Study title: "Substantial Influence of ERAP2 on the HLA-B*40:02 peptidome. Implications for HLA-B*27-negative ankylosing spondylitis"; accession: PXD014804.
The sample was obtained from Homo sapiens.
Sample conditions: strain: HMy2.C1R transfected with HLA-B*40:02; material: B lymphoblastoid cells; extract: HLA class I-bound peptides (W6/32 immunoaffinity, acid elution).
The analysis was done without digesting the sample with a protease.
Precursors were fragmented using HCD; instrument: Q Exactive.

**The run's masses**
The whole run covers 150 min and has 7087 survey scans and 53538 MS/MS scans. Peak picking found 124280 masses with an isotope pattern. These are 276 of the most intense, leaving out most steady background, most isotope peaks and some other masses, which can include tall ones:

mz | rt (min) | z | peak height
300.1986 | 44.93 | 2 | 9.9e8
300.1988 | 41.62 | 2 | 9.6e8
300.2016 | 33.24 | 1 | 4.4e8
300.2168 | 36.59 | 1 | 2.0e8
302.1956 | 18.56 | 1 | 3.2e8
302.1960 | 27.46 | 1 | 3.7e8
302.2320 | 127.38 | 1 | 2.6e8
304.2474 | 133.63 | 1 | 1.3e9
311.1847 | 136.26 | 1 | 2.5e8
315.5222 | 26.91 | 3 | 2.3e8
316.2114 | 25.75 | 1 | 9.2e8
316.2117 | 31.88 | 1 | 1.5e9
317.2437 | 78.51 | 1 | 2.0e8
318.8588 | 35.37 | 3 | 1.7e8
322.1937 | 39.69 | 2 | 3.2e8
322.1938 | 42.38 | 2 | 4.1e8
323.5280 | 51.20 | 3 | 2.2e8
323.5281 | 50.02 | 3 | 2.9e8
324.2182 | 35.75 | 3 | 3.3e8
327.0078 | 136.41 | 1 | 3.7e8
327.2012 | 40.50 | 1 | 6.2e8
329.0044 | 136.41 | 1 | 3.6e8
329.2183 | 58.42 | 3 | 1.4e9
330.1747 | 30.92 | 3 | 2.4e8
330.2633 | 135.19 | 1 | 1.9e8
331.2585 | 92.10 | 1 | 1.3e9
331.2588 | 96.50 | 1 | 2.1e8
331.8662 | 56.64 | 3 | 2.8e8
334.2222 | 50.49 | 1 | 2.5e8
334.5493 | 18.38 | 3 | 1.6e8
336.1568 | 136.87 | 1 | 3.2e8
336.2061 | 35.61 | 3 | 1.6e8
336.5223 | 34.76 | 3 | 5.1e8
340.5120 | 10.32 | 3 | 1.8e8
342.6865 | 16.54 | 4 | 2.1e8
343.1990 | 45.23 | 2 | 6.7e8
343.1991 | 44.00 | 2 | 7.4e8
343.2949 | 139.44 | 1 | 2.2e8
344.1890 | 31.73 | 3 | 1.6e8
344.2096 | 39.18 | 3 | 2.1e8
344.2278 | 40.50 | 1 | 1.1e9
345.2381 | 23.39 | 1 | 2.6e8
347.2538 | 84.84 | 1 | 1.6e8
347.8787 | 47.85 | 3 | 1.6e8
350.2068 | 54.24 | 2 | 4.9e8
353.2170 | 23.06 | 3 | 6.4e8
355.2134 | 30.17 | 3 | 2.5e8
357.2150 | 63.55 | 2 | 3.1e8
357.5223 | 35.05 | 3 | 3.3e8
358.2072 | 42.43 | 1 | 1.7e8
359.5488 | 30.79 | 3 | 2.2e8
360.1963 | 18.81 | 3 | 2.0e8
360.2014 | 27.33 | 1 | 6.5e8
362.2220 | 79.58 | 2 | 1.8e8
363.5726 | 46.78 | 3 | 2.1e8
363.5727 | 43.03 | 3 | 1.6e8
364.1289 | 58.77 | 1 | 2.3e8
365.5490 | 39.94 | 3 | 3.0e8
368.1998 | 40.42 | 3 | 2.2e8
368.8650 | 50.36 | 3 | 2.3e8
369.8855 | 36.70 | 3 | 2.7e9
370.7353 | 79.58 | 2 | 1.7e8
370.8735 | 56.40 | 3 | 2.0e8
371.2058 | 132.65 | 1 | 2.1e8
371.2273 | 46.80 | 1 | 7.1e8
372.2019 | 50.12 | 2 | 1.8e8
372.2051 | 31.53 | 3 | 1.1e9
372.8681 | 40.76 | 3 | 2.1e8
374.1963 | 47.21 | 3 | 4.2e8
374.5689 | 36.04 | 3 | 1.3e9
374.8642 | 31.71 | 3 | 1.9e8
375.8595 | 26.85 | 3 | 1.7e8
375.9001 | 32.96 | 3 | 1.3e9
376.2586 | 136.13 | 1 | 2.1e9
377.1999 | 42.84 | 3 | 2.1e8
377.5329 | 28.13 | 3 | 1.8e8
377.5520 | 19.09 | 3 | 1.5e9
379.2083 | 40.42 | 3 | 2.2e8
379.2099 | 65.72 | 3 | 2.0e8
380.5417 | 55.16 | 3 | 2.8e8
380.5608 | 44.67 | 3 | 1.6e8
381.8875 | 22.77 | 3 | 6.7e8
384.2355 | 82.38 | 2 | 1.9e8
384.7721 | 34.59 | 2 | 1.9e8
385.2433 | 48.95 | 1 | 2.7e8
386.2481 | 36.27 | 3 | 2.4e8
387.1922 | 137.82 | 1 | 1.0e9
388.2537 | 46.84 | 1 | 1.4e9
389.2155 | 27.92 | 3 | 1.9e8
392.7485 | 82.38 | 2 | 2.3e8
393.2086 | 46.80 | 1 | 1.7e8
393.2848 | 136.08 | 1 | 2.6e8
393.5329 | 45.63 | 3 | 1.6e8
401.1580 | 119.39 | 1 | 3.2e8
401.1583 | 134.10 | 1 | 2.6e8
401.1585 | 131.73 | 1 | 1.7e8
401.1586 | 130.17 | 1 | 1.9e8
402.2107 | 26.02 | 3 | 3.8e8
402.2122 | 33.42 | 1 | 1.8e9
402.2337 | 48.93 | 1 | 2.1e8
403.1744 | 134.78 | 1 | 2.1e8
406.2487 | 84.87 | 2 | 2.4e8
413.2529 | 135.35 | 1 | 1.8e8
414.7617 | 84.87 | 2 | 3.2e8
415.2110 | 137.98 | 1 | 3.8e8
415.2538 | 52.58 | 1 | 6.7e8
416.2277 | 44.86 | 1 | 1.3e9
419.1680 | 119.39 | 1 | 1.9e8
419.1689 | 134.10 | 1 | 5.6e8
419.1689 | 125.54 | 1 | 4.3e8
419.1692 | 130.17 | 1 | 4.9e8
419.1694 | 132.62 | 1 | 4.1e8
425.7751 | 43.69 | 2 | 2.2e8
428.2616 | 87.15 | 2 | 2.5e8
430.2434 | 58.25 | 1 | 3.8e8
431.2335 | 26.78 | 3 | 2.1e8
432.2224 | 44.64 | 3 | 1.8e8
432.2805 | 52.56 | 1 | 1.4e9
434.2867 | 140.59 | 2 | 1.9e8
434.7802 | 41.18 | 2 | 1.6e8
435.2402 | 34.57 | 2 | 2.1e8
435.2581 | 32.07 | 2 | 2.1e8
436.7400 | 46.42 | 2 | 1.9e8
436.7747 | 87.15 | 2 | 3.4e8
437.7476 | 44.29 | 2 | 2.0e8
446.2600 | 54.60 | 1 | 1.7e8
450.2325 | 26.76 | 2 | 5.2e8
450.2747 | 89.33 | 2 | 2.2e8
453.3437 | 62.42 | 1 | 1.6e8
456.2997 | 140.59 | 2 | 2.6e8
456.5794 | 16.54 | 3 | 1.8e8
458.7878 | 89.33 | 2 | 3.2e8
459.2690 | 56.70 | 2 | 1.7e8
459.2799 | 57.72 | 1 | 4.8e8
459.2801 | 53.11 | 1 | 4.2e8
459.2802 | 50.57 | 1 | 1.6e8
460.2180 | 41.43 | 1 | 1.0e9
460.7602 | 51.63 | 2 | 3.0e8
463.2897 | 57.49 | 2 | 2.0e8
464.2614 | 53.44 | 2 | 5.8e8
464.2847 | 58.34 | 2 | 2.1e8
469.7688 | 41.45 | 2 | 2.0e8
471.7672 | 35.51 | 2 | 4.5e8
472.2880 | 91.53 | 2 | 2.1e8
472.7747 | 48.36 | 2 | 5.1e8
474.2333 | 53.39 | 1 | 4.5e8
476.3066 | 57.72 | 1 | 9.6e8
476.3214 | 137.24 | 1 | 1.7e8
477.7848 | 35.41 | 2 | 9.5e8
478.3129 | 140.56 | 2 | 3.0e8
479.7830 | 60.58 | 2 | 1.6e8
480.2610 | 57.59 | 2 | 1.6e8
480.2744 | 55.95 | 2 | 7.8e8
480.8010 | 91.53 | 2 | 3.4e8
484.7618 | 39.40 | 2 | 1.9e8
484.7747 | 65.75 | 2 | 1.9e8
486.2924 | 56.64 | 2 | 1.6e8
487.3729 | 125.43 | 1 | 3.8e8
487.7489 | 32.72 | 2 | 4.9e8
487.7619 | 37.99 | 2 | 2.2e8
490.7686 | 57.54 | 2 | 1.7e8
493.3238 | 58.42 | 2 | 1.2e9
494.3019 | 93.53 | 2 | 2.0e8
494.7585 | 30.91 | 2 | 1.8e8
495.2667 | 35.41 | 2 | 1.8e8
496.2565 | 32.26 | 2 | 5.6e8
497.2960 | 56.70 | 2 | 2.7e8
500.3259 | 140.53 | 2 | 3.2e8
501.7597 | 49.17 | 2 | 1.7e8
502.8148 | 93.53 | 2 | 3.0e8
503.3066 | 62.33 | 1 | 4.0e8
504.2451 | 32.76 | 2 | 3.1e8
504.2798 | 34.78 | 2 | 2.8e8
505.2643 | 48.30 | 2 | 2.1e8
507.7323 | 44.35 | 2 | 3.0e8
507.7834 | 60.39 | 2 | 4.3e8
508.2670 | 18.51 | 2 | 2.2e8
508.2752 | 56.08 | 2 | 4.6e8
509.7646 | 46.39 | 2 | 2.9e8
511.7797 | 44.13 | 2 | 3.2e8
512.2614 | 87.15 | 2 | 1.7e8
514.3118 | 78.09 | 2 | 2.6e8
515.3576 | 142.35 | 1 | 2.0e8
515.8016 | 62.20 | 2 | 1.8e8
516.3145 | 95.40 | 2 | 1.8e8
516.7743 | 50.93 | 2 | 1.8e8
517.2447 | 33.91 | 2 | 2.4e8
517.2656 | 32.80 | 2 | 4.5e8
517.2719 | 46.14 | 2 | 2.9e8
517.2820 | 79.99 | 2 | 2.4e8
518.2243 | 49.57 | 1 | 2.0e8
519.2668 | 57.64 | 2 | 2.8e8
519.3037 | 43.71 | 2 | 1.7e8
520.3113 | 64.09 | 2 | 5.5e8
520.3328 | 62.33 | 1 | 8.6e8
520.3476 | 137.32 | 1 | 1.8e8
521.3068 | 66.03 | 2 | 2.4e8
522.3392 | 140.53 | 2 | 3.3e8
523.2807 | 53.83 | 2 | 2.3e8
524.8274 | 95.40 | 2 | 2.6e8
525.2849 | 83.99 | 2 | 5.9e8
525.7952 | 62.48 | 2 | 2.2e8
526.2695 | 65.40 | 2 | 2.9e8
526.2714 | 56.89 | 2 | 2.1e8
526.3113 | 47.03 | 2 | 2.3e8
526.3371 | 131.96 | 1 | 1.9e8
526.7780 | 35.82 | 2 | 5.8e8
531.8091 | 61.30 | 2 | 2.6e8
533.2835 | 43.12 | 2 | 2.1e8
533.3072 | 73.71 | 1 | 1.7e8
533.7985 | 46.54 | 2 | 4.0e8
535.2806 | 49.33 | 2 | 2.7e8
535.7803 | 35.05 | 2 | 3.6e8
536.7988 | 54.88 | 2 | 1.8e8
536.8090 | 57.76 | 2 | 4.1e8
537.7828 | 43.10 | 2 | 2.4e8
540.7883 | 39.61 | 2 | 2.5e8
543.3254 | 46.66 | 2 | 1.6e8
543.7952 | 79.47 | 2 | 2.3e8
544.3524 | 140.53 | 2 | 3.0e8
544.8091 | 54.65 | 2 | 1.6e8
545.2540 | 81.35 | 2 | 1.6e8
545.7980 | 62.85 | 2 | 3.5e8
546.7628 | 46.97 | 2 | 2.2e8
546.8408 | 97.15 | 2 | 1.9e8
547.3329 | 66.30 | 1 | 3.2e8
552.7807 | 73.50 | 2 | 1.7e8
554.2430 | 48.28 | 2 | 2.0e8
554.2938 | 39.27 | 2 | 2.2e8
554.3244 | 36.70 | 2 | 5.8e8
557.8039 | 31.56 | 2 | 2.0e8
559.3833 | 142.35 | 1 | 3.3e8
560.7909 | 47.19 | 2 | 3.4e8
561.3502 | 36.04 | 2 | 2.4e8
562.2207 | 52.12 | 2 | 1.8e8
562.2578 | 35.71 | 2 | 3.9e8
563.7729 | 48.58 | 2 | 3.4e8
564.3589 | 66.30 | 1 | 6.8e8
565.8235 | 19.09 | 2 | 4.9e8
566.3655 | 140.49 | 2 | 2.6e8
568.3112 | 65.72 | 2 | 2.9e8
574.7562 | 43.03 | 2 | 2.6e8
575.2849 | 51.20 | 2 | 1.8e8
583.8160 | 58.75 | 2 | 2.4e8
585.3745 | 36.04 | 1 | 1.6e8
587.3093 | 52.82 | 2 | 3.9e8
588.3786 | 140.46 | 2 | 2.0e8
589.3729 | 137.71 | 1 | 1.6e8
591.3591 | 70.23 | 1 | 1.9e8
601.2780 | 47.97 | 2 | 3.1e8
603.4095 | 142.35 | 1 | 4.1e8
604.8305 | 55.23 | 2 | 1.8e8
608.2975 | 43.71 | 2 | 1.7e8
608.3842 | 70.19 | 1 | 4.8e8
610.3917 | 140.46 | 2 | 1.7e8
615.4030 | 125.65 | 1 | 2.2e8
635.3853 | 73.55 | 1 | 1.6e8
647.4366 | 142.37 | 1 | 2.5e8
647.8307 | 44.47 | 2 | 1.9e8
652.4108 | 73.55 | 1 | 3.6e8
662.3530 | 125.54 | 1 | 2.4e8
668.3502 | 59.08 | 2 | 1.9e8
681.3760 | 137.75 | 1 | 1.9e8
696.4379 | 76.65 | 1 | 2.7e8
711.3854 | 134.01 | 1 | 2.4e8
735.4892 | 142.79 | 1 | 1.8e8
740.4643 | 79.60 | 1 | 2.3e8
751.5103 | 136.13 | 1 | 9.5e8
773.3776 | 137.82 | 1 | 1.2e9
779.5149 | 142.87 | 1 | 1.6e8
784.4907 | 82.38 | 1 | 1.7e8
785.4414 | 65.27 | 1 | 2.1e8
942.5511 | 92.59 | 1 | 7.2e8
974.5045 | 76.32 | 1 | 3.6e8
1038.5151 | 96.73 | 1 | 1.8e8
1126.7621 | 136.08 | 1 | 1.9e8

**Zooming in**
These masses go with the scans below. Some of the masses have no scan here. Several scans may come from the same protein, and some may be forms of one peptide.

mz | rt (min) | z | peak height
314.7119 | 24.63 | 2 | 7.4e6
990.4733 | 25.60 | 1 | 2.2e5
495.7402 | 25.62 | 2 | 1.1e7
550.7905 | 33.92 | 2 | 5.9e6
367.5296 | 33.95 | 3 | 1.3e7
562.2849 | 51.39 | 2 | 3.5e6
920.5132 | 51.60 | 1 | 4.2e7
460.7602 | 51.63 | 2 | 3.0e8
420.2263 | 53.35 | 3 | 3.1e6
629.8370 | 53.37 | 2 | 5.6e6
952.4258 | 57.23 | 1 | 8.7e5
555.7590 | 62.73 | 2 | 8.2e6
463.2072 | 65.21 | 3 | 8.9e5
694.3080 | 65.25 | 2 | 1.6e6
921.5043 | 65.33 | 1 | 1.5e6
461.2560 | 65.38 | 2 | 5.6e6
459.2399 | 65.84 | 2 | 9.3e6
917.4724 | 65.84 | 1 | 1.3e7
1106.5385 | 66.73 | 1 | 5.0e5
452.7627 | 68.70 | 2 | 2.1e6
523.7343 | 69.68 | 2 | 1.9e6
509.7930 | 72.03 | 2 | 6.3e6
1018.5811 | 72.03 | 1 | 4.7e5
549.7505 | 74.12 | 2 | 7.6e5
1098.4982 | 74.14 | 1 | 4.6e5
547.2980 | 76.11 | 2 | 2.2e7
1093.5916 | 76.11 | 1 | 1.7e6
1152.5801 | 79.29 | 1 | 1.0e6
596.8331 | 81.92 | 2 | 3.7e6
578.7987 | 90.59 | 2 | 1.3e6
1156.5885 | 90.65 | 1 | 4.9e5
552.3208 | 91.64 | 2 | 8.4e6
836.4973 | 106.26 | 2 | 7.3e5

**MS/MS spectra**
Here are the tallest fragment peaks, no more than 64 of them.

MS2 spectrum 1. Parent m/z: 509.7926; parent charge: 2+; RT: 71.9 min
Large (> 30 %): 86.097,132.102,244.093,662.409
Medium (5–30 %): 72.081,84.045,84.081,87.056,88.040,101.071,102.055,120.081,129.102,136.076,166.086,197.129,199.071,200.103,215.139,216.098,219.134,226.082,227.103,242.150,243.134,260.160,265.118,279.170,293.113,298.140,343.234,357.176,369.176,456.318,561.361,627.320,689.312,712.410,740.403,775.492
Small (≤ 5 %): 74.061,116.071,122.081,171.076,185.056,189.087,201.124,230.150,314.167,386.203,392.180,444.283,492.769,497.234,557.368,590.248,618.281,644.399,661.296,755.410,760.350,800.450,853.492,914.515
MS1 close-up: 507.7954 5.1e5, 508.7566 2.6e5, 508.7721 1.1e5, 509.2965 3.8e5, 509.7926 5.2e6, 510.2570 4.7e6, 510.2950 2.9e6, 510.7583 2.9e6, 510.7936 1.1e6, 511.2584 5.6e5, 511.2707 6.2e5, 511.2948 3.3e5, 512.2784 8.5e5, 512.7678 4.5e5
Possible sequences:
  NEITKLTSL (0.99)
From: Centromere-associated protein E (CENPE, Q02224)
Interpreted peaks: immonium T at 74.061, immonium E-H2O at 84.045, immonium K-NH3 at 84.081, immonium L/I at 86.097, a1 at 87.056, immonium E at 102.055, y1 at 132.102, internal-TS-H2O at 171.076, internal-TS at 189.087, internal-IT-H2O at 197.129, y2-H2O at 201.124, internal-IT at 215.139, a2 at 216.098, y2 at 219.134, b2-H2O at 226.082, internal-TK at 230.150, internal-EI at 243.134, b2 at 244.093, internal-ITK at 343.234, b3 at 357.176, internal-TKLT at 444.283, internal-ITKL at 456.318, y5 at 561.361, y6-H2O at 644.399, y6 at 662.409, y7 at 775.492, b7 at 800.450

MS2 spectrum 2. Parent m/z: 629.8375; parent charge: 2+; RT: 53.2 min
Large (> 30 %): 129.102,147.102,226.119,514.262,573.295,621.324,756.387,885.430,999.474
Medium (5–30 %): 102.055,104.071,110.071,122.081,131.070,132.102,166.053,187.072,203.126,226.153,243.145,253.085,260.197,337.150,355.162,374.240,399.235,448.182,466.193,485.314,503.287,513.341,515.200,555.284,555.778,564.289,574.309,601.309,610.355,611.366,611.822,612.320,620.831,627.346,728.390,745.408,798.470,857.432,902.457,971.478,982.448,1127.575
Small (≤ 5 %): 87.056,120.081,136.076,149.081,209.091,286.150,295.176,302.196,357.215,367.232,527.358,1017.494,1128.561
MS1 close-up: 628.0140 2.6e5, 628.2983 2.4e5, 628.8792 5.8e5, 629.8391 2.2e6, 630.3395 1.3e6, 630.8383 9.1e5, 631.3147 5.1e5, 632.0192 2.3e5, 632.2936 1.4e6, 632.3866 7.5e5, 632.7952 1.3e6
Possible sequences:
  RELDLEENKL (0.99)
From: Leucine-rich repeat protein SHOC-2 (SHOC2, Q9UQ13)
Interpreted peaks: immonium N at 87.056, immonium E at 102.055, y1 at 132.102, internal-NK at 243.145, y2 at 260.197, b2 at 286.150, y3-NH3 at 357.215, y3 at 374.240, b3 at 399.235, y4 at 503.287, b4 at 514.262, b9-H2O++ at 555.284, b9-NH3++ at 555.778, b9++ at 564.289, parent-H2O++ at 620.831, parent-NH3++ at 621.324, b5 at 627.346, a6 at 728.390, y6 at 745.408, b6 at 756.387, a7 at 857.432, b7 at 885.430, a8 at 971.478, b8-NH3 at 982.448, b8 at 999.474, b9 at 1127.575

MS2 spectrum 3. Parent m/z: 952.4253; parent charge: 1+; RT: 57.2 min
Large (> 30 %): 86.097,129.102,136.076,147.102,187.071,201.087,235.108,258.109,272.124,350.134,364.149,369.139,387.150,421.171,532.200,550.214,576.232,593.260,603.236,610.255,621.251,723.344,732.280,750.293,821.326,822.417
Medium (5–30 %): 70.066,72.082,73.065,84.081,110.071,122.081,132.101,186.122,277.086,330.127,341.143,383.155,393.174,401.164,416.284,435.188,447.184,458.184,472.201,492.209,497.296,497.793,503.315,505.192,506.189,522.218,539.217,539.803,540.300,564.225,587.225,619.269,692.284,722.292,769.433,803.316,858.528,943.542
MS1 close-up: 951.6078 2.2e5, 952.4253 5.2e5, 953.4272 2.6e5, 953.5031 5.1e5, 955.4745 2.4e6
Possible sequences:
  GEYAEAEAL (0.99)
From: Tetratricopeptide repeat protein 32 (TTC32, Q5I0X7)
Interpreted peaks: immonium L/I at 86.097, y1 at 132.101, immonium Y at 136.076, b2 at 187.071, internal-AEA at 272.124, internal-EAE at 330.127, b3 at 350.134, internal-EYA at 364.149, a4 at 393.174, internal-AEAE at 401.164, b4 at 421.171, internal-YAEA at 435.188, a5 at 522.218, b5-H2O at 532.200, b5 at 550.214, b6-H2O at 603.236, b6 at 621.251, b7-H2O at 732.280, b7 at 750.293, b8-H2O at 803.316, b8 at 821.326

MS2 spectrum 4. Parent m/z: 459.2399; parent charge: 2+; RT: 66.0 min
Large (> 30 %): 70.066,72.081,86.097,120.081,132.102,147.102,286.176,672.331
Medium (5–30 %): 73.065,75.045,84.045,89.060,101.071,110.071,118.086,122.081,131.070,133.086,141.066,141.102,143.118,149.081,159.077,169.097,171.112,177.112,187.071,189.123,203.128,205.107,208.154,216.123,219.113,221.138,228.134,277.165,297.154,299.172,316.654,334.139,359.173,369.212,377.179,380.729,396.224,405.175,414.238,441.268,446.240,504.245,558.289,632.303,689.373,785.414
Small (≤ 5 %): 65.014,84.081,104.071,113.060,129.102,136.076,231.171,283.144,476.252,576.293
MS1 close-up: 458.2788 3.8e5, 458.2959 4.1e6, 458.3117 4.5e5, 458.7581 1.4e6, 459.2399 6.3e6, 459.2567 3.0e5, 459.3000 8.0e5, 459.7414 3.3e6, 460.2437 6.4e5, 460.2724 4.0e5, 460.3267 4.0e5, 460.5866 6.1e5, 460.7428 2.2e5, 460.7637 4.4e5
Possible sequences:
  ADFAVQPAV (0.99)
From: Coiled-coil domain-containing protein 32 (CCDC32, Q9BV29)
Interpreted peaks: immonium P at 70.066, immonium V at 72.081, immonium Q-NH3 at 84.045, immonium Q at 101.071, y1 at 118.086, immonium F at 120.081, a2 at 159.077, y2-H2O at 171.112, b2 at 187.071, y2 at 189.123, y3 at 286.176, internal-QPA at 297.154, internal-AVQ at 299.172, b3 at 334.139, a4 at 377.179, y4-H2O at 396.224, b4 at 405.175, y4 at 414.238, internal-FAVQ at 446.240, a5 at 476.252, b5 at 504.245, b6 at 632.303

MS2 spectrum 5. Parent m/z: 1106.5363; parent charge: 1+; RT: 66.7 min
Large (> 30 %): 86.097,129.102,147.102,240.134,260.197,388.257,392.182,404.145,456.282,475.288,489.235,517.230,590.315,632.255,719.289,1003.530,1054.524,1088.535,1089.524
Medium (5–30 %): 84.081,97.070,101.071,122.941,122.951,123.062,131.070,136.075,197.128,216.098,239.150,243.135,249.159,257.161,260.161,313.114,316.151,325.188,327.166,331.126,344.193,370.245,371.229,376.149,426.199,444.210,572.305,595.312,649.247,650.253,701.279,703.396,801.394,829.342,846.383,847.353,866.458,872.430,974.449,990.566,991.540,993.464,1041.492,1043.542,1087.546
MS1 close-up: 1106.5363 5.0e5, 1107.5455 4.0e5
Possible sequences:
  [Gln->pyro-Glu]-QEYIDSQKL (0.99)
From: Centromere-associated protein E (CENPE, Q02224)
Interpreted peaks: immonium K-NH3 at 84.081, immonium L/I at 86.097, immonium Q at 101.071, immonium Y at 136.075, internal-SQ at 216.098, internal-QK at 257.161, y2 at 260.197, internal-DSQ-H2O at 313.114, internal-IDS at 316.151, internal-DSQ at 331.126, internal-SQK at 344.193, y3-H2O at 370.245, a3 at 376.149, y3 at 388.257, internal-YID at 392.182, b3 at 404.145, internal-IDSQ at 444.210, y4 at 475.288, a4 at 489.235, b4 at 517.230, y5-H2O at 572.305, y5 at 590.315, b5 at 632.255, b6-H2O at 701.279, y6 at 703.396, b6 at 719.289, b7-H2O at 829.342, b7 at 847.353, y7 at 866.458, parent-H2O at 1088.535

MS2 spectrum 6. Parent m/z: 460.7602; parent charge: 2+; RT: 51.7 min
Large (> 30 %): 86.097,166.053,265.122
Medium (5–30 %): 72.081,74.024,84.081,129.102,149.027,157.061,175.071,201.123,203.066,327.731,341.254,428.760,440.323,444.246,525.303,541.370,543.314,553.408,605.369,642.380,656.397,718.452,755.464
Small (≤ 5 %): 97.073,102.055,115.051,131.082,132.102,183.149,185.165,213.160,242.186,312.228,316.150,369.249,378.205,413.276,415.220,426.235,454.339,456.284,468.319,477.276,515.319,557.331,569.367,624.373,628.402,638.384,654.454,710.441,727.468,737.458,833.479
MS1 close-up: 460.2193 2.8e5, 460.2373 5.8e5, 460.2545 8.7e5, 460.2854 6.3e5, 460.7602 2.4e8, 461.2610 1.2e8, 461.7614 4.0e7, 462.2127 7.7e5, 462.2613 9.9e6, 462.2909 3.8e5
Possible sequences:
  SDLKVIVM[Oxidation] (0.99)
From: ATP-dependent RNA helicase DHX15 (DHX15, O43143)
Interpreted peaks: immonium V at 72.081, immonium K-NH3 at 84.081, immonium L/I at 86.097, y1-CH4SO at 102.055, y1 at 166.053, a2 at 175.071, internal-VI-CO at 185.165, y2-CH4SO at 201.123, b2 at 203.066, internal-VI at 213.160, internal-LK at 242.186, y2 at 265.122, internal-VIV at 312.228, b3 at 316.150, internal-LKV at 341.254, y3 at 378.205, y4-CH4SO at 413.276, b4-H2O at 426.235, parent-CH4SO++ at 428.760, internal-KVIV at 440.323, b4 at 444.246, internal-LKVI at 454.339, internal-DLKV at 456.284, y4 at 477.276, a5 at 515.319, b5-H2O at 525.303, y5-CH4SO at 541.370, b5 at 543.314, y5 at 605.369, a6 at 628.402, b6-H2O at 638.384, y6-CH4SO at 654.454, b6 at 656.397, y6 at 718.452, a7 at 727.468, b7-H2O at 737.458, b7 at 755.464, y7 at 833.479

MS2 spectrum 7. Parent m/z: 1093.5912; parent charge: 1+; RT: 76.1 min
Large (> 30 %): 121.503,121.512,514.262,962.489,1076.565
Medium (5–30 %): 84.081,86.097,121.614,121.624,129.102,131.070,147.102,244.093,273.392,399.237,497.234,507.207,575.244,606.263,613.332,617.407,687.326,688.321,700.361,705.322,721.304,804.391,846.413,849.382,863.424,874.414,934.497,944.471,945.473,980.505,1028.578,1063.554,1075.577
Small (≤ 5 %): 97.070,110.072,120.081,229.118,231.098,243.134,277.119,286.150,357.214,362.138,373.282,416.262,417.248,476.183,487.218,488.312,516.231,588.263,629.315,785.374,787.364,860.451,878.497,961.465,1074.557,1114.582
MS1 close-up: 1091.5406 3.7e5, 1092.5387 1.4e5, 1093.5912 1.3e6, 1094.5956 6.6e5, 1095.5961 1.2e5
Possible sequences:
  RELDVSYVL (0.99)
From: Dolichyl-diphosphooligosaccharide--protein glycosyltransferase subunit STT3A (STT3A, P46977)
Interpreted peaks: immonium L/I at 86.097, internal-LD at 229.118, internal-EL at 243.134, b2 at 286.150, b3 at 399.237, b4-NH3 at 497.234, b4 at 514.262, b5 at 613.332, b6 at 700.361, b7 at 863.424, a8 at 934.497, b8-H2O at 944.471, b8-NH3 at 945.473, b8 at 962.489, parent-H2O at 1075.577, parent-NH3 at 1076.565

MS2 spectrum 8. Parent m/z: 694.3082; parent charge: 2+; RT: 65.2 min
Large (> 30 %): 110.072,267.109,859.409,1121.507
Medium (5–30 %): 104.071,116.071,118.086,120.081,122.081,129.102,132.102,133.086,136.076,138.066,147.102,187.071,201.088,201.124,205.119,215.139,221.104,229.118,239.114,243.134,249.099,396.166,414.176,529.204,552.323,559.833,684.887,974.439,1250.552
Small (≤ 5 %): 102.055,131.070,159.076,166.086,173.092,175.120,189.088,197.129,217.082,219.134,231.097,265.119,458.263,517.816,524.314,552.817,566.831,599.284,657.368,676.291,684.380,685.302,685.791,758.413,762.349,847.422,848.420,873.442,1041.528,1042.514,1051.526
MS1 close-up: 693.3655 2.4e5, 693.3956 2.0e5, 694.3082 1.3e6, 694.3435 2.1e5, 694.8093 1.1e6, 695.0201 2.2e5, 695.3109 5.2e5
Possible sequences:
  HEFDPYFNYR (0.99)
From: Dolichyl-diphosphooligosaccharide--protein glycosyltransferase subunit STT3A (STT3A, P46977)
Interpreted peaks: immonium E at 102.055, immonium H at 110.072, immonium F at 120.081, immonium Y at 136.076, y1 at 175.120, a2 at 239.114, b2-H2O at 249.099, b2 at 267.109, b3-H2O at 396.166, b3 at 414.176, b4 at 529.204, parent-H2O++ at 685.302, parent-NH3++ at 685.791, y5 at 762.349, y6 at 859.409, y7 at 974.439, y8 at 1121.507, y9 at 1250.552

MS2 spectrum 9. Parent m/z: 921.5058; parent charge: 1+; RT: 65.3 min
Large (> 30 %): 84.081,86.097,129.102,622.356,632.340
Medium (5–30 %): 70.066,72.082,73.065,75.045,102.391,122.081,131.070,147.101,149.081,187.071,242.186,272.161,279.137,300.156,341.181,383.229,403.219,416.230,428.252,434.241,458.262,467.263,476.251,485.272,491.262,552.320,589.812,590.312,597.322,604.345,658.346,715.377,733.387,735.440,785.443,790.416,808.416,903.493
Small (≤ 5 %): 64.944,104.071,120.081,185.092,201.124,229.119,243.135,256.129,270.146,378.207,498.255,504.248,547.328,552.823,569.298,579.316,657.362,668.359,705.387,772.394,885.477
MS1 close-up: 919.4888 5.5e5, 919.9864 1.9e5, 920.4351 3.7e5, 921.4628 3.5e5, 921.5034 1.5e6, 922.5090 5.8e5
Possible sequences:
  GEIKGFTGI (0.99)
From: Bifunctional 3'-phosphoadenosine 5'-phosphosulfate synthase 1 (PAPSS1, O43252) (or a close relative)
Interpreted peaks: immonium K-NH3 at 84.081, immonium L/I at 86.097, immonium F at 120.081, b2 at 187.071, internal-IK at 242.186, internal-EI at 243.135, a3 at 272.161, b3 at 300.156, b4 at 428.252, internal-KGFT at 434.241, b5-H2O at 467.263, y5-H2O at 476.251, b5 at 485.272, y6-H2O at 604.345, y6 at 622.356, b6 at 632.340, b7-H2O at 715.377, b7 at 733.387, y7 at 735.440, b8-H2O at 772.394, b8 at 790.416, parent-H2O at 903.493

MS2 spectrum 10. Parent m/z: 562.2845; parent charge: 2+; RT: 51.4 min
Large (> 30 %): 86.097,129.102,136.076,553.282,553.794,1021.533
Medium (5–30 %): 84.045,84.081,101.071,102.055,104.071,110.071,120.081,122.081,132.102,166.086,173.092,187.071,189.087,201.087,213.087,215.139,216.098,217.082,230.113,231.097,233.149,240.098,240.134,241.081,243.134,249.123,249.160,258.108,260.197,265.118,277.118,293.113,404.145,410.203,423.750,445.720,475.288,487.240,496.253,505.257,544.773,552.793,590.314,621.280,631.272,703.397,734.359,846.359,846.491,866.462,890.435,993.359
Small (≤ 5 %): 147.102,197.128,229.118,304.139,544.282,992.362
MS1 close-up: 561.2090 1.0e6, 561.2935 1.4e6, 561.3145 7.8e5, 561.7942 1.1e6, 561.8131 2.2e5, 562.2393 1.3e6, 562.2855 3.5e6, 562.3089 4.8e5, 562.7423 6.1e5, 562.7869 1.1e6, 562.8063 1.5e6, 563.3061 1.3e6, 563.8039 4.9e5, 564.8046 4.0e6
Against scan 5, this peptide measures about 17.03 Da heavier. Shared peaks include scan 5's y2, y4, y5, y6 and y7.
Possible sequences:
  QEYIDSQKL (0.99)
From: Centromere-associated protein E (CENPE, Q02224)
Interpreted peaks: immonium E-H2O at 84.045, immonium K-NH3 at 84.081, immonium L/I at 86.097, a1 at 101.071, immonium E at 102.055, y1 at 132.102, immonium Y at 136.076, a2 at 230.113, b2-H2O at 240.098, b2-NH3 at 241.081, b2 at 258.108, y2 at 260.197, b3-NH3 at 404.145, y4 at 475.288, parent-H2O++ at 553.282, y5 at 590.314, b5-H2O at 631.272, y6 at 703.397, b7-H2O at 846.359, y7 at 866.462

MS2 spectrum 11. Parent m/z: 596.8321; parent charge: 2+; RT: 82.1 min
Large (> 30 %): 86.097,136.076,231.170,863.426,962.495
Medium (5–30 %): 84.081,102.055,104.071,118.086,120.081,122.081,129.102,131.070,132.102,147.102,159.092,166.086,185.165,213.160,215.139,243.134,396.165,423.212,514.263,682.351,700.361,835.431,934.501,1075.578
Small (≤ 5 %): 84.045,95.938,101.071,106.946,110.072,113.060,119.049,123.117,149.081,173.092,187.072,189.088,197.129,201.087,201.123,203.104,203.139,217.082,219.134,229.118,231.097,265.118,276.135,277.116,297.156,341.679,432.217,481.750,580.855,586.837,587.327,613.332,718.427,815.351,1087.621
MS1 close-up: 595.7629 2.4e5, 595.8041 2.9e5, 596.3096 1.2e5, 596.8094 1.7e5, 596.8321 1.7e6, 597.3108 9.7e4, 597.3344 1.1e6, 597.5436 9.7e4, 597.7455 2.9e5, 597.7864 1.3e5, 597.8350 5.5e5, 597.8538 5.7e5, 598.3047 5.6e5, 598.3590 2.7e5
Compared with scan 7, this peptide measures about 99.07 Da heavier. Shared peaks include scan 7's b4, b5, b6, b7 and b8.
Possible sequences:
  RELDVSYVLV (0.99)
From: Dolichyl-diphosphooligosaccharide--protein glycosyltransferase subunit STT3A (STT3A, P46977)
Interpreted peaks: immonium E-H2O at 84.045, immonium L/I at 86.097, immonium E at 102.055, y1 at 118.086, immonium Y at 136.076, internal-LD-CO at 201.123, y2-H2O at 213.160, internal-EL-CO at 215.139, internal-LD at 229.118, y2 at 231.170, internal-EL at 243.134, b6-H2O++ at 341.679, b7-H2O++ at 423.212, b7++ at 432.217, b8++ at 481.750, b4 at 514.263, b5 at 613.332, b6-H2O at 682.351, b6 at 700.361, a7 at 835.431, b7 at 863.426, a8 at 934.501, b8 at 962.495, b9 at 1075.578

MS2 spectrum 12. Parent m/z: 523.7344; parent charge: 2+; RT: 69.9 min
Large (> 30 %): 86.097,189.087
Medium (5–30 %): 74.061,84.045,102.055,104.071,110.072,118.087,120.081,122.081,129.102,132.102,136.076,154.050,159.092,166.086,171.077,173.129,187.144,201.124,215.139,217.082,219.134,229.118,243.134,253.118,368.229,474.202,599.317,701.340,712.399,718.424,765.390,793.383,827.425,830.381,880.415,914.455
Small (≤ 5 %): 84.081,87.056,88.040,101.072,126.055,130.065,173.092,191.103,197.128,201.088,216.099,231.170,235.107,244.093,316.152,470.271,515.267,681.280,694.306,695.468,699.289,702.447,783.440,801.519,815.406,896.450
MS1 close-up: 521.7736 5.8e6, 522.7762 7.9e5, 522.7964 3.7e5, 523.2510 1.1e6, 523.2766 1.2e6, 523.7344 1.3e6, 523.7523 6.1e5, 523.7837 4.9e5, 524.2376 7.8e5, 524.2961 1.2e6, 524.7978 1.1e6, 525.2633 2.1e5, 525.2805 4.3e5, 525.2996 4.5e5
Possible sequences:
  SEEWM[Oxidation]HVL (0.99)
From: COMM domain-containing protein 8 (COMMD8, Q9NX08)
Interpreted peaks: immonium E-H2O at 84.045, immonium L/I at 86.097, immonium E at 102.055, immonium H at 110.072, y1 at 132.102, immonium W at 159.092, a2 at 189.087, b2 at 217.082, y2 at 231.170, y3 at 368.229, y4 at 515.267, y5 at 701.340, y6 at 830.381

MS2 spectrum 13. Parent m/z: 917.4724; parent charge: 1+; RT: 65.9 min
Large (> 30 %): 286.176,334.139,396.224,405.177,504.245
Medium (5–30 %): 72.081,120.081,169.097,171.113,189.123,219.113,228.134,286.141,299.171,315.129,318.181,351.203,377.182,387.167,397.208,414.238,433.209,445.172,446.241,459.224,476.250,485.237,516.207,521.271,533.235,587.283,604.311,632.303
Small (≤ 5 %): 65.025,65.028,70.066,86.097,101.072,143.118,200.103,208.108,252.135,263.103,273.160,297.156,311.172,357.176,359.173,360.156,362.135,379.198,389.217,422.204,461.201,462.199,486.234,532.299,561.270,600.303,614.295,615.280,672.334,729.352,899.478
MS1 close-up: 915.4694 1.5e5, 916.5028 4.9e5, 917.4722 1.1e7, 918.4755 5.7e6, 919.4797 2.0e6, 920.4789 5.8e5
Same neutral mass as scan 4, at another charge and at about the same time. Recurring here: that scan's b3, b4, b5, b6, y2, y3 and y4.
Possible sequences:
  ADFAVQPAV (0.98)
From: Coiled-coil domain-containing protein 32 (CCDC32, Q9BV29)
Interpreted peaks: immonium P at 70.066, immonium V at 72.081, immonium Q at 101.072, immonium F at 120.081, internal-PA at 169.097, y2-H2O at 171.113, y2 at 189.123, internal-FA at 219.113, internal-VQ at 228.134, internal-DF at 263.103, y3 at 286.176, internal-QPA at 297.156, internal-AVQ at 299.171, internal-FAV at 318.181, b3 at 334.139, a4 at 377.182, b4-H2O at 387.167, y4-H2O at 396.224, y4-NH3 at 397.208, b4 at 405.177, y4 at 414.238, internal-DFAV at 433.209, internal-FAVQ at 446.241, a5 at 476.250, b5-H2O at 486.234, b5 at 504.245, a6 at 604.311, b6-H2O at 614.295, b6-NH3 at 615.280, b6 at 632.303, b7 at 729.352

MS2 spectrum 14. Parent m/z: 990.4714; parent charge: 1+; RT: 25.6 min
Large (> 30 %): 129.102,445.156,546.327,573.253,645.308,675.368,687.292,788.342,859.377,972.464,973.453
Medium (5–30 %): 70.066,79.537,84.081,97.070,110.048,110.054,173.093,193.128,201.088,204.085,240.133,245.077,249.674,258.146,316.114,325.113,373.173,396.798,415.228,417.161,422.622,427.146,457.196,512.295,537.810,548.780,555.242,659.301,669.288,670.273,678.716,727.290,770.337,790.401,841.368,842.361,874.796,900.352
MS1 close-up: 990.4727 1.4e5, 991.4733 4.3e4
Possible sequences:
  AEDEKNTAL (0.99)
From: Superkiller complex protein 3 (SKIC3, Q6PGP7)
Interpreted peaks: immonium K-NH3 at 84.081, a2 at 173.093, b2 at 201.088, internal-EK-H2O at 240.133, internal-ED at 245.077, internal-EK at 258.146, b3 at 316.114, internal-DEK at 373.173, internal-KNTA at 415.228, a4 at 417.161, b4-H2O at 427.146, b4 at 445.156, y5 at 546.327, b5-H2O at 555.242, b5 at 573.253, a6 at 659.301, b6-H2O at 669.288, b6-NH3 at 670.273, y6 at 675.368, b6 at 687.292, b7-H2O at 770.337, b7 at 788.342, y7 at 790.401, b8-H2O at 841.368, b8-NH3 at 842.361, b8 at 859.377, parent-H2O at 972.464, parent-NH3 at 973.453

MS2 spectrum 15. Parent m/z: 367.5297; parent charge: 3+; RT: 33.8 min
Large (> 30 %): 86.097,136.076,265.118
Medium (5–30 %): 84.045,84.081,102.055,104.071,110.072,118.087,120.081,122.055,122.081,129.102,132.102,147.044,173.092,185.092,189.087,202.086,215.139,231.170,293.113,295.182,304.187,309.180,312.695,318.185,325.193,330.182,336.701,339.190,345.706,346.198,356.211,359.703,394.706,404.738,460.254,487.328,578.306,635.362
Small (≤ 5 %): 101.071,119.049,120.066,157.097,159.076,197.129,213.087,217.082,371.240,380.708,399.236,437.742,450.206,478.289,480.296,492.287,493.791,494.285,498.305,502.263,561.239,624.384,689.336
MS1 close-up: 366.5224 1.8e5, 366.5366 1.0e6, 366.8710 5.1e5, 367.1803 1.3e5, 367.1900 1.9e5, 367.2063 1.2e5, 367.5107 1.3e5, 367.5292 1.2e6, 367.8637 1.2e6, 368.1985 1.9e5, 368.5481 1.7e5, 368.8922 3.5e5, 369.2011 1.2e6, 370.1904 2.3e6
Possible sequences:
  YEPSHGAKVL (0.99)
From: Bifunctional 3'-phosphoadenosine 5'-phosphosulfate synthase 1 (PAPSS1, O43252)
Interpreted peaks: immonium E-H2O at 84.045, immonium K-NH3 at 84.081, immonium L/I at 86.097, immonium E at 102.055, immonium H at 110.072, y1 at 132.102, immonium Y at 136.076, internal-PS-CO at 157.097, internal-PS at 185.092, y2 at 231.170, a2 at 265.118, b2 at 293.113, y6++ at 312.695, y7++ at 356.211, y8++ at 404.738, y9-H2O++ at 460.254, y5 at 487.328, internal-PSHGAK at 578.306, y6 at 624.384

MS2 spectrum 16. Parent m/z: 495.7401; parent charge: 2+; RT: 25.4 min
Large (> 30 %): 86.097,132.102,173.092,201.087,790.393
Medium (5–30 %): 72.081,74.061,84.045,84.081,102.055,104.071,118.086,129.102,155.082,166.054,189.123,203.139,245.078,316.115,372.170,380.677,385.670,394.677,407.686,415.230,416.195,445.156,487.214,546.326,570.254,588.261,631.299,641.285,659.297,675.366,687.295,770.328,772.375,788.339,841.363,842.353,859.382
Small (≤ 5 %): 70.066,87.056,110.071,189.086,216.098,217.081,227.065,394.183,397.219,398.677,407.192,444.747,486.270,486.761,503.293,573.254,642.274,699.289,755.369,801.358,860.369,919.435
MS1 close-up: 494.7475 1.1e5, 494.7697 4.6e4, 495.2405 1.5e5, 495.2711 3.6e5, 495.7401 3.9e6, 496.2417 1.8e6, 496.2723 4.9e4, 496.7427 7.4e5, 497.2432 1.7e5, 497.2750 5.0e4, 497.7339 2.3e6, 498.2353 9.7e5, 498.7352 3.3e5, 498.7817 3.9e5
The same neutral mass as scan 14, at another charge and at about the same time. Recurring here: that scan's b4, b5, b6, b7, b8, y5, y6 and y7.
Possible sequences:
  AEDEKNTAL (0.99)
From: Superkiller complex protein 3 (SKIC3, Q6PGP7)
Interpreted peaks: immonium T at 74.061, immonium E-H2O at 84.045, immonium K-NH3 at 84.081, immonium L/I at 86.097, immonium N at 87.056, immonium E at 102.055, y1 at 132.102, a2 at 173.092, b2 at 201.087, y2 at 203.139, internal-NT at 216.098, internal-ED-CO at 217.081, internal-ED-H2O at 227.065, internal-ED at 245.078, b3 at 316.115, b7-H2O++ at 385.670, b7++ at 394.677, internal-KNTA at 415.230, b4 at 445.156, internal-DEKN at 487.214, y5 at 546.326, b5 at 573.254, a6 at 659.297, y6 at 675.366, b6 at 687.295, b7-H2O at 770.328, y7-H2O at 772.375, b7 at 788.339, y7 at 790.393, b8-H2O at 841.363, b8-NH3 at 842.353, b8 at 859.382, y8 at 919.435

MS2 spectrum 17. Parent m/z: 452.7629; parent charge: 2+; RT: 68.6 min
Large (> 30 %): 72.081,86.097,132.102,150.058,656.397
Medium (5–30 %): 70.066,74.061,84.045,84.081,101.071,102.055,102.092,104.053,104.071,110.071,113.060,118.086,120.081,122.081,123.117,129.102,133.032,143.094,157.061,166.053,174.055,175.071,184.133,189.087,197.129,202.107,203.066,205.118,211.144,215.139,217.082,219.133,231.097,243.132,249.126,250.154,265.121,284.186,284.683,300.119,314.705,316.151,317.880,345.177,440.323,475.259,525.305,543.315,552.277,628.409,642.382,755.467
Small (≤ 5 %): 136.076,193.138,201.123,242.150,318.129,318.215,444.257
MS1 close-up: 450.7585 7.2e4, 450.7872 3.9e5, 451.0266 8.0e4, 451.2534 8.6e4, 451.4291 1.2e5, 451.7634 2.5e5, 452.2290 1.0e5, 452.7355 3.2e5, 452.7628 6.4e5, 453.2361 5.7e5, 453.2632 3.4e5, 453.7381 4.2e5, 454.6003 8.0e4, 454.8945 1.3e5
Against scan 6, the neutral mass is about 15.99 Da lighter. Shared peaks include that scan's b2, b3, b5, b6 and b7. Shifted by that mass: scan 6's y1 to 150.058, y2 to 249.126.
Possible sequences:
  SDLKVIVM (0.98)
From: ATP-dependent RNA helicase DHX15 (DHX15, O43143)
Interpreted peaks: immonium V at 72.081, immonium K-NH3 at 84.081, immonium L/I at 86.097, immonium M at 104.053, y1 at 150.058, a2 at 175.071, b2 at 203.066, y2 at 249.126, b3 at 316.151, internal-KVIV at 440.323, b5-H2O at 525.305, b5 at 543.315, b6 at 656.397, b7 at 755.467

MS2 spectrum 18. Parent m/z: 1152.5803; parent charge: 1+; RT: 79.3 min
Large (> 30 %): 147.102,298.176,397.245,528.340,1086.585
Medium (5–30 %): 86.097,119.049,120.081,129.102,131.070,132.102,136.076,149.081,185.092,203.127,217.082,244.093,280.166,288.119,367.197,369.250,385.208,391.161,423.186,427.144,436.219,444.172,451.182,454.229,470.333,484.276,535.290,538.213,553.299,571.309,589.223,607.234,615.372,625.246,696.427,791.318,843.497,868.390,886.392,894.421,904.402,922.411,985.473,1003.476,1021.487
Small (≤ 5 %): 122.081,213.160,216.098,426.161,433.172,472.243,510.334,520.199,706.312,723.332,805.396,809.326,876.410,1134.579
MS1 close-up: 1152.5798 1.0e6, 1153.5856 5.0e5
Possible sequences:
  SEAYSSPSIVL (0.99)
From: Dolichyl-diphosphooligosaccharide--protein glycosyltransferase subunit STT3A (STT3A, P46977)
Interpreted peaks: immonium L/I at 86.097, y1 at 132.102, immonium Y at 136.076, y2-H2O at 213.160, b2 at 217.082, internal-PSI-H2O at 280.166, b3 at 288.119, internal-PSI at 298.176, internal-SPSI at 385.208, internal-PSIV at 397.245, a4 at 423.186, b4 at 451.182, y5-H2O at 510.334, b5-H2O at 520.199, y5 at 528.340, b5 at 538.213, b6-H2O at 607.234, y6 at 615.372, b6 at 625.246, b8-H2O at 791.318, b8 at 809.326, a9 at 894.421, b9-H2O at 904.402, b9 at 922.411, b10-H2O at 1003.476, b10 at 1021.487, parent-H2O at 1134.579

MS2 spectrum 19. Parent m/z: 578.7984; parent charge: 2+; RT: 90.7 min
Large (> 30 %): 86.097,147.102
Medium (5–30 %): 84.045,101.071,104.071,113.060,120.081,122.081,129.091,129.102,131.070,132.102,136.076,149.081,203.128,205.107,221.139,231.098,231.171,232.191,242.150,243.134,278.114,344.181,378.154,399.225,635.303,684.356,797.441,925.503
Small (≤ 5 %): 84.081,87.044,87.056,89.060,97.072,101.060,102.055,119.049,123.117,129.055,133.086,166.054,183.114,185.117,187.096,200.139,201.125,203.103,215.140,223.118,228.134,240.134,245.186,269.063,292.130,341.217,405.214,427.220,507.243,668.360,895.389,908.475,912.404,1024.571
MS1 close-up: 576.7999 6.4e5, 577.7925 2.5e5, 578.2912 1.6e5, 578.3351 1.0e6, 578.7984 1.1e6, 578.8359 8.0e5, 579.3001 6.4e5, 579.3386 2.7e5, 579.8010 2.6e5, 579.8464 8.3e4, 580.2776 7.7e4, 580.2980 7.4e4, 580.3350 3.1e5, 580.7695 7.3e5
Possible sequences:
  TELYQYNIL (0.99)
From: Superkiller complex protein 3 (SKIC3, Q6PGP7)
Interpreted peaks: immonium E-H2O at 84.045, immonium L/I at 86.097, immonium N at 87.056, immonium Q at 101.071, immonium E at 102.055, y1 at 132.102, immonium Y at 136.076, a2 at 203.103, b2 at 231.098, y2 at 245.186, y3-H2O at 341.217, b3 at 344.181, internal-LYQ at 405.214, b4 at 507.243, b5 at 635.303, b7-NH3 at 895.389, b7 at 912.404
Further peaks fit a co-eluting peptide: KEPESILQVL, 2+, precursor 578.33. Ions: y2 at 231.171, b6 at 684.356, b7 at 797.441, b8 at 925.503, b9 at 1024.571

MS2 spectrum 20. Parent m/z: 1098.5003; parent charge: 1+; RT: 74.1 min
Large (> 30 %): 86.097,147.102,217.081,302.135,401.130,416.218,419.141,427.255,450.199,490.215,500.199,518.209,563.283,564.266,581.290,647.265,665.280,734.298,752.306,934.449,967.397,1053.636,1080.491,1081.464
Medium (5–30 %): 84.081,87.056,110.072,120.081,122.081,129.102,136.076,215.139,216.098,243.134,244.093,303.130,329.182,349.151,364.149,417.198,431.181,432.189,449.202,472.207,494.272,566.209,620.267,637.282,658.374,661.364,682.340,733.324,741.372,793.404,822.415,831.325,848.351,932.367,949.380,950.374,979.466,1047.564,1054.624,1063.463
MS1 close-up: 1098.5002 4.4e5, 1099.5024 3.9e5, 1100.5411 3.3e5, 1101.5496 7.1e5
Possible sequences:
  SESDVFSNTL (0.99)
From: Centromere-associated protein E (CENPE, Q02224)
Interpreted peaks: immonium L/I at 86.097, immonium N at 87.056, immonium F at 120.081, y2-H2O at 215.139, internal-NT at 216.098, b2 at 217.081, internal-SDV at 302.135, internal-SNT at 303.130, y3-H2O at 329.182, internal-FSN at 349.151, b4 at 419.141, internal-SDVF at 449.202, internal-FSNT at 450.199, a5 at 490.215, b5-H2O at 500.199, b5 at 518.209, y5-H2O at 563.283, y5-NH3 at 564.266, y5 at 581.290, a6 at 637.282, b6-H2O at 647.265, b6 at 665.280, b7-H2O at 734.298, b7 at 752.306, b9-H2O at 949.380, b9-NH3 at 950.374, b9 at 967.397, parent-H2O at 1080.491, parent-NH3 at 1081.464

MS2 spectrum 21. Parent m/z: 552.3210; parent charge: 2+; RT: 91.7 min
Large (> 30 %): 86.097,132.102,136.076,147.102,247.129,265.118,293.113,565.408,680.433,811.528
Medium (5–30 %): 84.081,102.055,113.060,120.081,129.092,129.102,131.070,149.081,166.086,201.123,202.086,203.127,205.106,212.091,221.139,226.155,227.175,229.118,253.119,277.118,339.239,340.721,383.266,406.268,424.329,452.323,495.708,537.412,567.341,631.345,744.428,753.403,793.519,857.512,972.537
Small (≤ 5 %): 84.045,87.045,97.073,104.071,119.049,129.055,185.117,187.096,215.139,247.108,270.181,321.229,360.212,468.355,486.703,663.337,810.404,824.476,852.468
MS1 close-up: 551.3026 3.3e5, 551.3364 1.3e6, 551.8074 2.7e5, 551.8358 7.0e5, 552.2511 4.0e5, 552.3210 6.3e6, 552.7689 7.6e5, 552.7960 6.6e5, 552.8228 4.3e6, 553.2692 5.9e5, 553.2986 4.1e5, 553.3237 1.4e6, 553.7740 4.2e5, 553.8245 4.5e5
Possible sequences:
  YEPKLIIDL (0.99)
From: Mitogen-activated protein kinase 6 (MAPK6, Q16659)
Interpreted peaks: immonium E-H2O at 84.045, immonium K-NH3 at 84.081, immonium L/I at 86.097, immonium E at 102.055, y1 at 132.102, immonium Y at 136.076, internal-PK at 226.155, internal-LI at 227.175, y2-H2O at 229.118, y2 at 247.129, a2 at 265.118, b2 at 293.113, internal-PKL at 339.239, y3 at 360.212, y7++ at 406.268, internal-PKLI at 452.323, internal-KLII at 468.355, internal-PKLII at 565.408, b5 at 631.345, internal-PKLIID at 680.433, b6 at 744.428, y7-H2O at 793.519, y7 at 811.528, b7 at 857.512, b8 at 972.537

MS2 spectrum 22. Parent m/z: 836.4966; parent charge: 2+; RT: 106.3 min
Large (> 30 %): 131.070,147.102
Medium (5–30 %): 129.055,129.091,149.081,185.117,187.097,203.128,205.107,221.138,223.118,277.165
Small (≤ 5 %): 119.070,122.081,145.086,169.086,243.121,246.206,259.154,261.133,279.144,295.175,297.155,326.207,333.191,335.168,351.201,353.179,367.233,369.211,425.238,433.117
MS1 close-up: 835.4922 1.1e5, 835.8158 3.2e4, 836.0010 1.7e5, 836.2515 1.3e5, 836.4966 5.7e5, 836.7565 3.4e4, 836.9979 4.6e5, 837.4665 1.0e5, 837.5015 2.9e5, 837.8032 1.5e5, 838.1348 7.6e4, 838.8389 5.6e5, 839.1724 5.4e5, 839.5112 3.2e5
Possible sequences: none found

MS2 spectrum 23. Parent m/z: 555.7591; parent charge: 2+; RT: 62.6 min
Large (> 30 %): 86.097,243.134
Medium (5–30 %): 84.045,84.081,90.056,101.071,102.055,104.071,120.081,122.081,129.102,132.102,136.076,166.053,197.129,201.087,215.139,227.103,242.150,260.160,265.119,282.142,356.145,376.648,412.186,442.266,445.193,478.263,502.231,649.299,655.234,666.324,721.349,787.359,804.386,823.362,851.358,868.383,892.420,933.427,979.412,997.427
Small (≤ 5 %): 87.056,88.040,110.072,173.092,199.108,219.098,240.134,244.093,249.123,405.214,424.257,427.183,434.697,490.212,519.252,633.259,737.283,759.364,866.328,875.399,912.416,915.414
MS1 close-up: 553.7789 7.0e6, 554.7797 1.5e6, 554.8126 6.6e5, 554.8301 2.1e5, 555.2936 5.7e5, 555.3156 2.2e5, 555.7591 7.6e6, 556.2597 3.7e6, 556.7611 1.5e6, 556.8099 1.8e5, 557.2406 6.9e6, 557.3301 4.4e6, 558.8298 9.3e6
Possible sequences:
  KEFNFPEEA (0.99)
From: Serine/threonine-protein phosphatase 6 regulatory subunit 1 (PPP6R1, Q9UPN7)
Interpreted peaks: immonium E-H2O at 84.045, immonium K-NH3 at 84.081, immonium N at 87.056, y1 at 90.056, immonium E at 102.055, immonium F at 120.081, y2-H2O at 201.087, y2 at 219.098, b2-H2O at 240.134, internal-PEE at 356.145, b3 at 405.214, y4-H2O at 427.183, y4 at 445.193, b4-NH3 at 502.231, b4 at 519.252, b5-NH3 at 649.299, b5 at 666.324, b7-NH3 at 875.399, b7 at 892.420

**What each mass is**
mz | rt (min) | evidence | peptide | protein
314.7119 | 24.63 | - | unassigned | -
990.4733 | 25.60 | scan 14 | AEDEKNTAL | SKIC3
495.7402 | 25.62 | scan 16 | AEDEKNTAL | SKIC3
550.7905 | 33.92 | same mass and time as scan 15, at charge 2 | YEPSHGAKVL | PAPSS1
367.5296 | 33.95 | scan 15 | YEPSHGAKVL | PAPSS1
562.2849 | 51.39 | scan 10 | QEYIDSQKL | CENPE
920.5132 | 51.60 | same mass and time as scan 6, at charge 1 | SDLKVIVM[Oxidation] | DHX15
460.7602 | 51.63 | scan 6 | SDLKVIVM[Oxidation] | DHX15
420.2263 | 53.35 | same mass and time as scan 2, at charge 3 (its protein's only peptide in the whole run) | RELDLEENKL | SHOC2 (rests on one peptide)
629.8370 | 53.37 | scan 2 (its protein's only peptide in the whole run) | RELDLEENKL | SHOC2 (rests on one peptide)
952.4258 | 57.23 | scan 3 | GEYAEAEAL | TTC32
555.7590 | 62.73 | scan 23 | KEFNFPEEA | PPP6R1
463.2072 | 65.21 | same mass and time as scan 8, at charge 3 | HEFDPYFNYR | STT3A
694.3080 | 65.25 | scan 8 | HEFDPYFNYR | STT3A
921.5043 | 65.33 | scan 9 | GEIKGFTGI | PAPSS1 (or a close relative)
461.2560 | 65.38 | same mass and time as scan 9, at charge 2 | GEIKGFTGI | PAPSS1 (or a close relative)
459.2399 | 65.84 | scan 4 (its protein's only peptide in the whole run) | ADFAVQPAV | CCDC32 (rests on one peptide)
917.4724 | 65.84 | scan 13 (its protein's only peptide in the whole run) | ADFAVQPAV | CCDC32 (rests on one peptide)
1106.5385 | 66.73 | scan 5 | [Gln->pyro-Glu]-QEYIDSQKL | CENPE
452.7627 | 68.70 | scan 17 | SDLKVIVM | DHX15
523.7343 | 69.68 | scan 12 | SEEWM[Oxidation]HVL | COMMD8
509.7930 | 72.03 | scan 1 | NEITKLTSL | CENPE
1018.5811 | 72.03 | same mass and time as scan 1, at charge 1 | NEITKLTSL | CENPE
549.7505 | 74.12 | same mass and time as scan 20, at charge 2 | SESDVFSNTL | CENPE
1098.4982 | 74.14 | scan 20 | SESDVFSNTL | CENPE
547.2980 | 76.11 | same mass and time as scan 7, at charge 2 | RELDVSYVL | STT3A
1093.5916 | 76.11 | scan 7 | RELDVSYVL | STT3A
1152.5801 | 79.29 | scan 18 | SEAYSSPSIVL | STT3A
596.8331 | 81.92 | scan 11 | RELDVSYVLV | STT3A
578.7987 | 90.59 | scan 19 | TELYQYNIL | SKIC3
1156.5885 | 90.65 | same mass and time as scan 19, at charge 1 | TELYQYNIL | SKIC3
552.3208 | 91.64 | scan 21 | YEPKLIIDL | MAPK6
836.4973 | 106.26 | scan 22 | unassigned | -

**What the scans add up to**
- Scans 1, 5, 10 and 20: 3 peptides of Centromere-associated protein E (CENPE, Q02224). These scans cover residues 467-476, 595-603 and 695-703 of its 2701 residues.
- Scans 7, 8, 11 and 18: 4 peptides of Dolichyl-diphosphooligosaccharide--protein glycosyltransferase subunit STT3A (STT3A, P46977). These scans cover residues 46-55, 480-490 and 571-580 of its 705 residues.
- Scans 9 and 15: 2 peptides of Bifunctional 3'-phosphoadenosine 5'-phosphosulfate synthase 1 (PAPSS1, O43252). These scans cover residues 180-188 and 537-546 of its 624 residues. 1 of the peptides could also come from a close relative.
- Scans 14, 16 and 19: 2 peptides of Superkiller complex protein 3 (SKIC3, Q6PGP7). These scans cover residues 949-957 and 1248-1256 of its 1564 residues.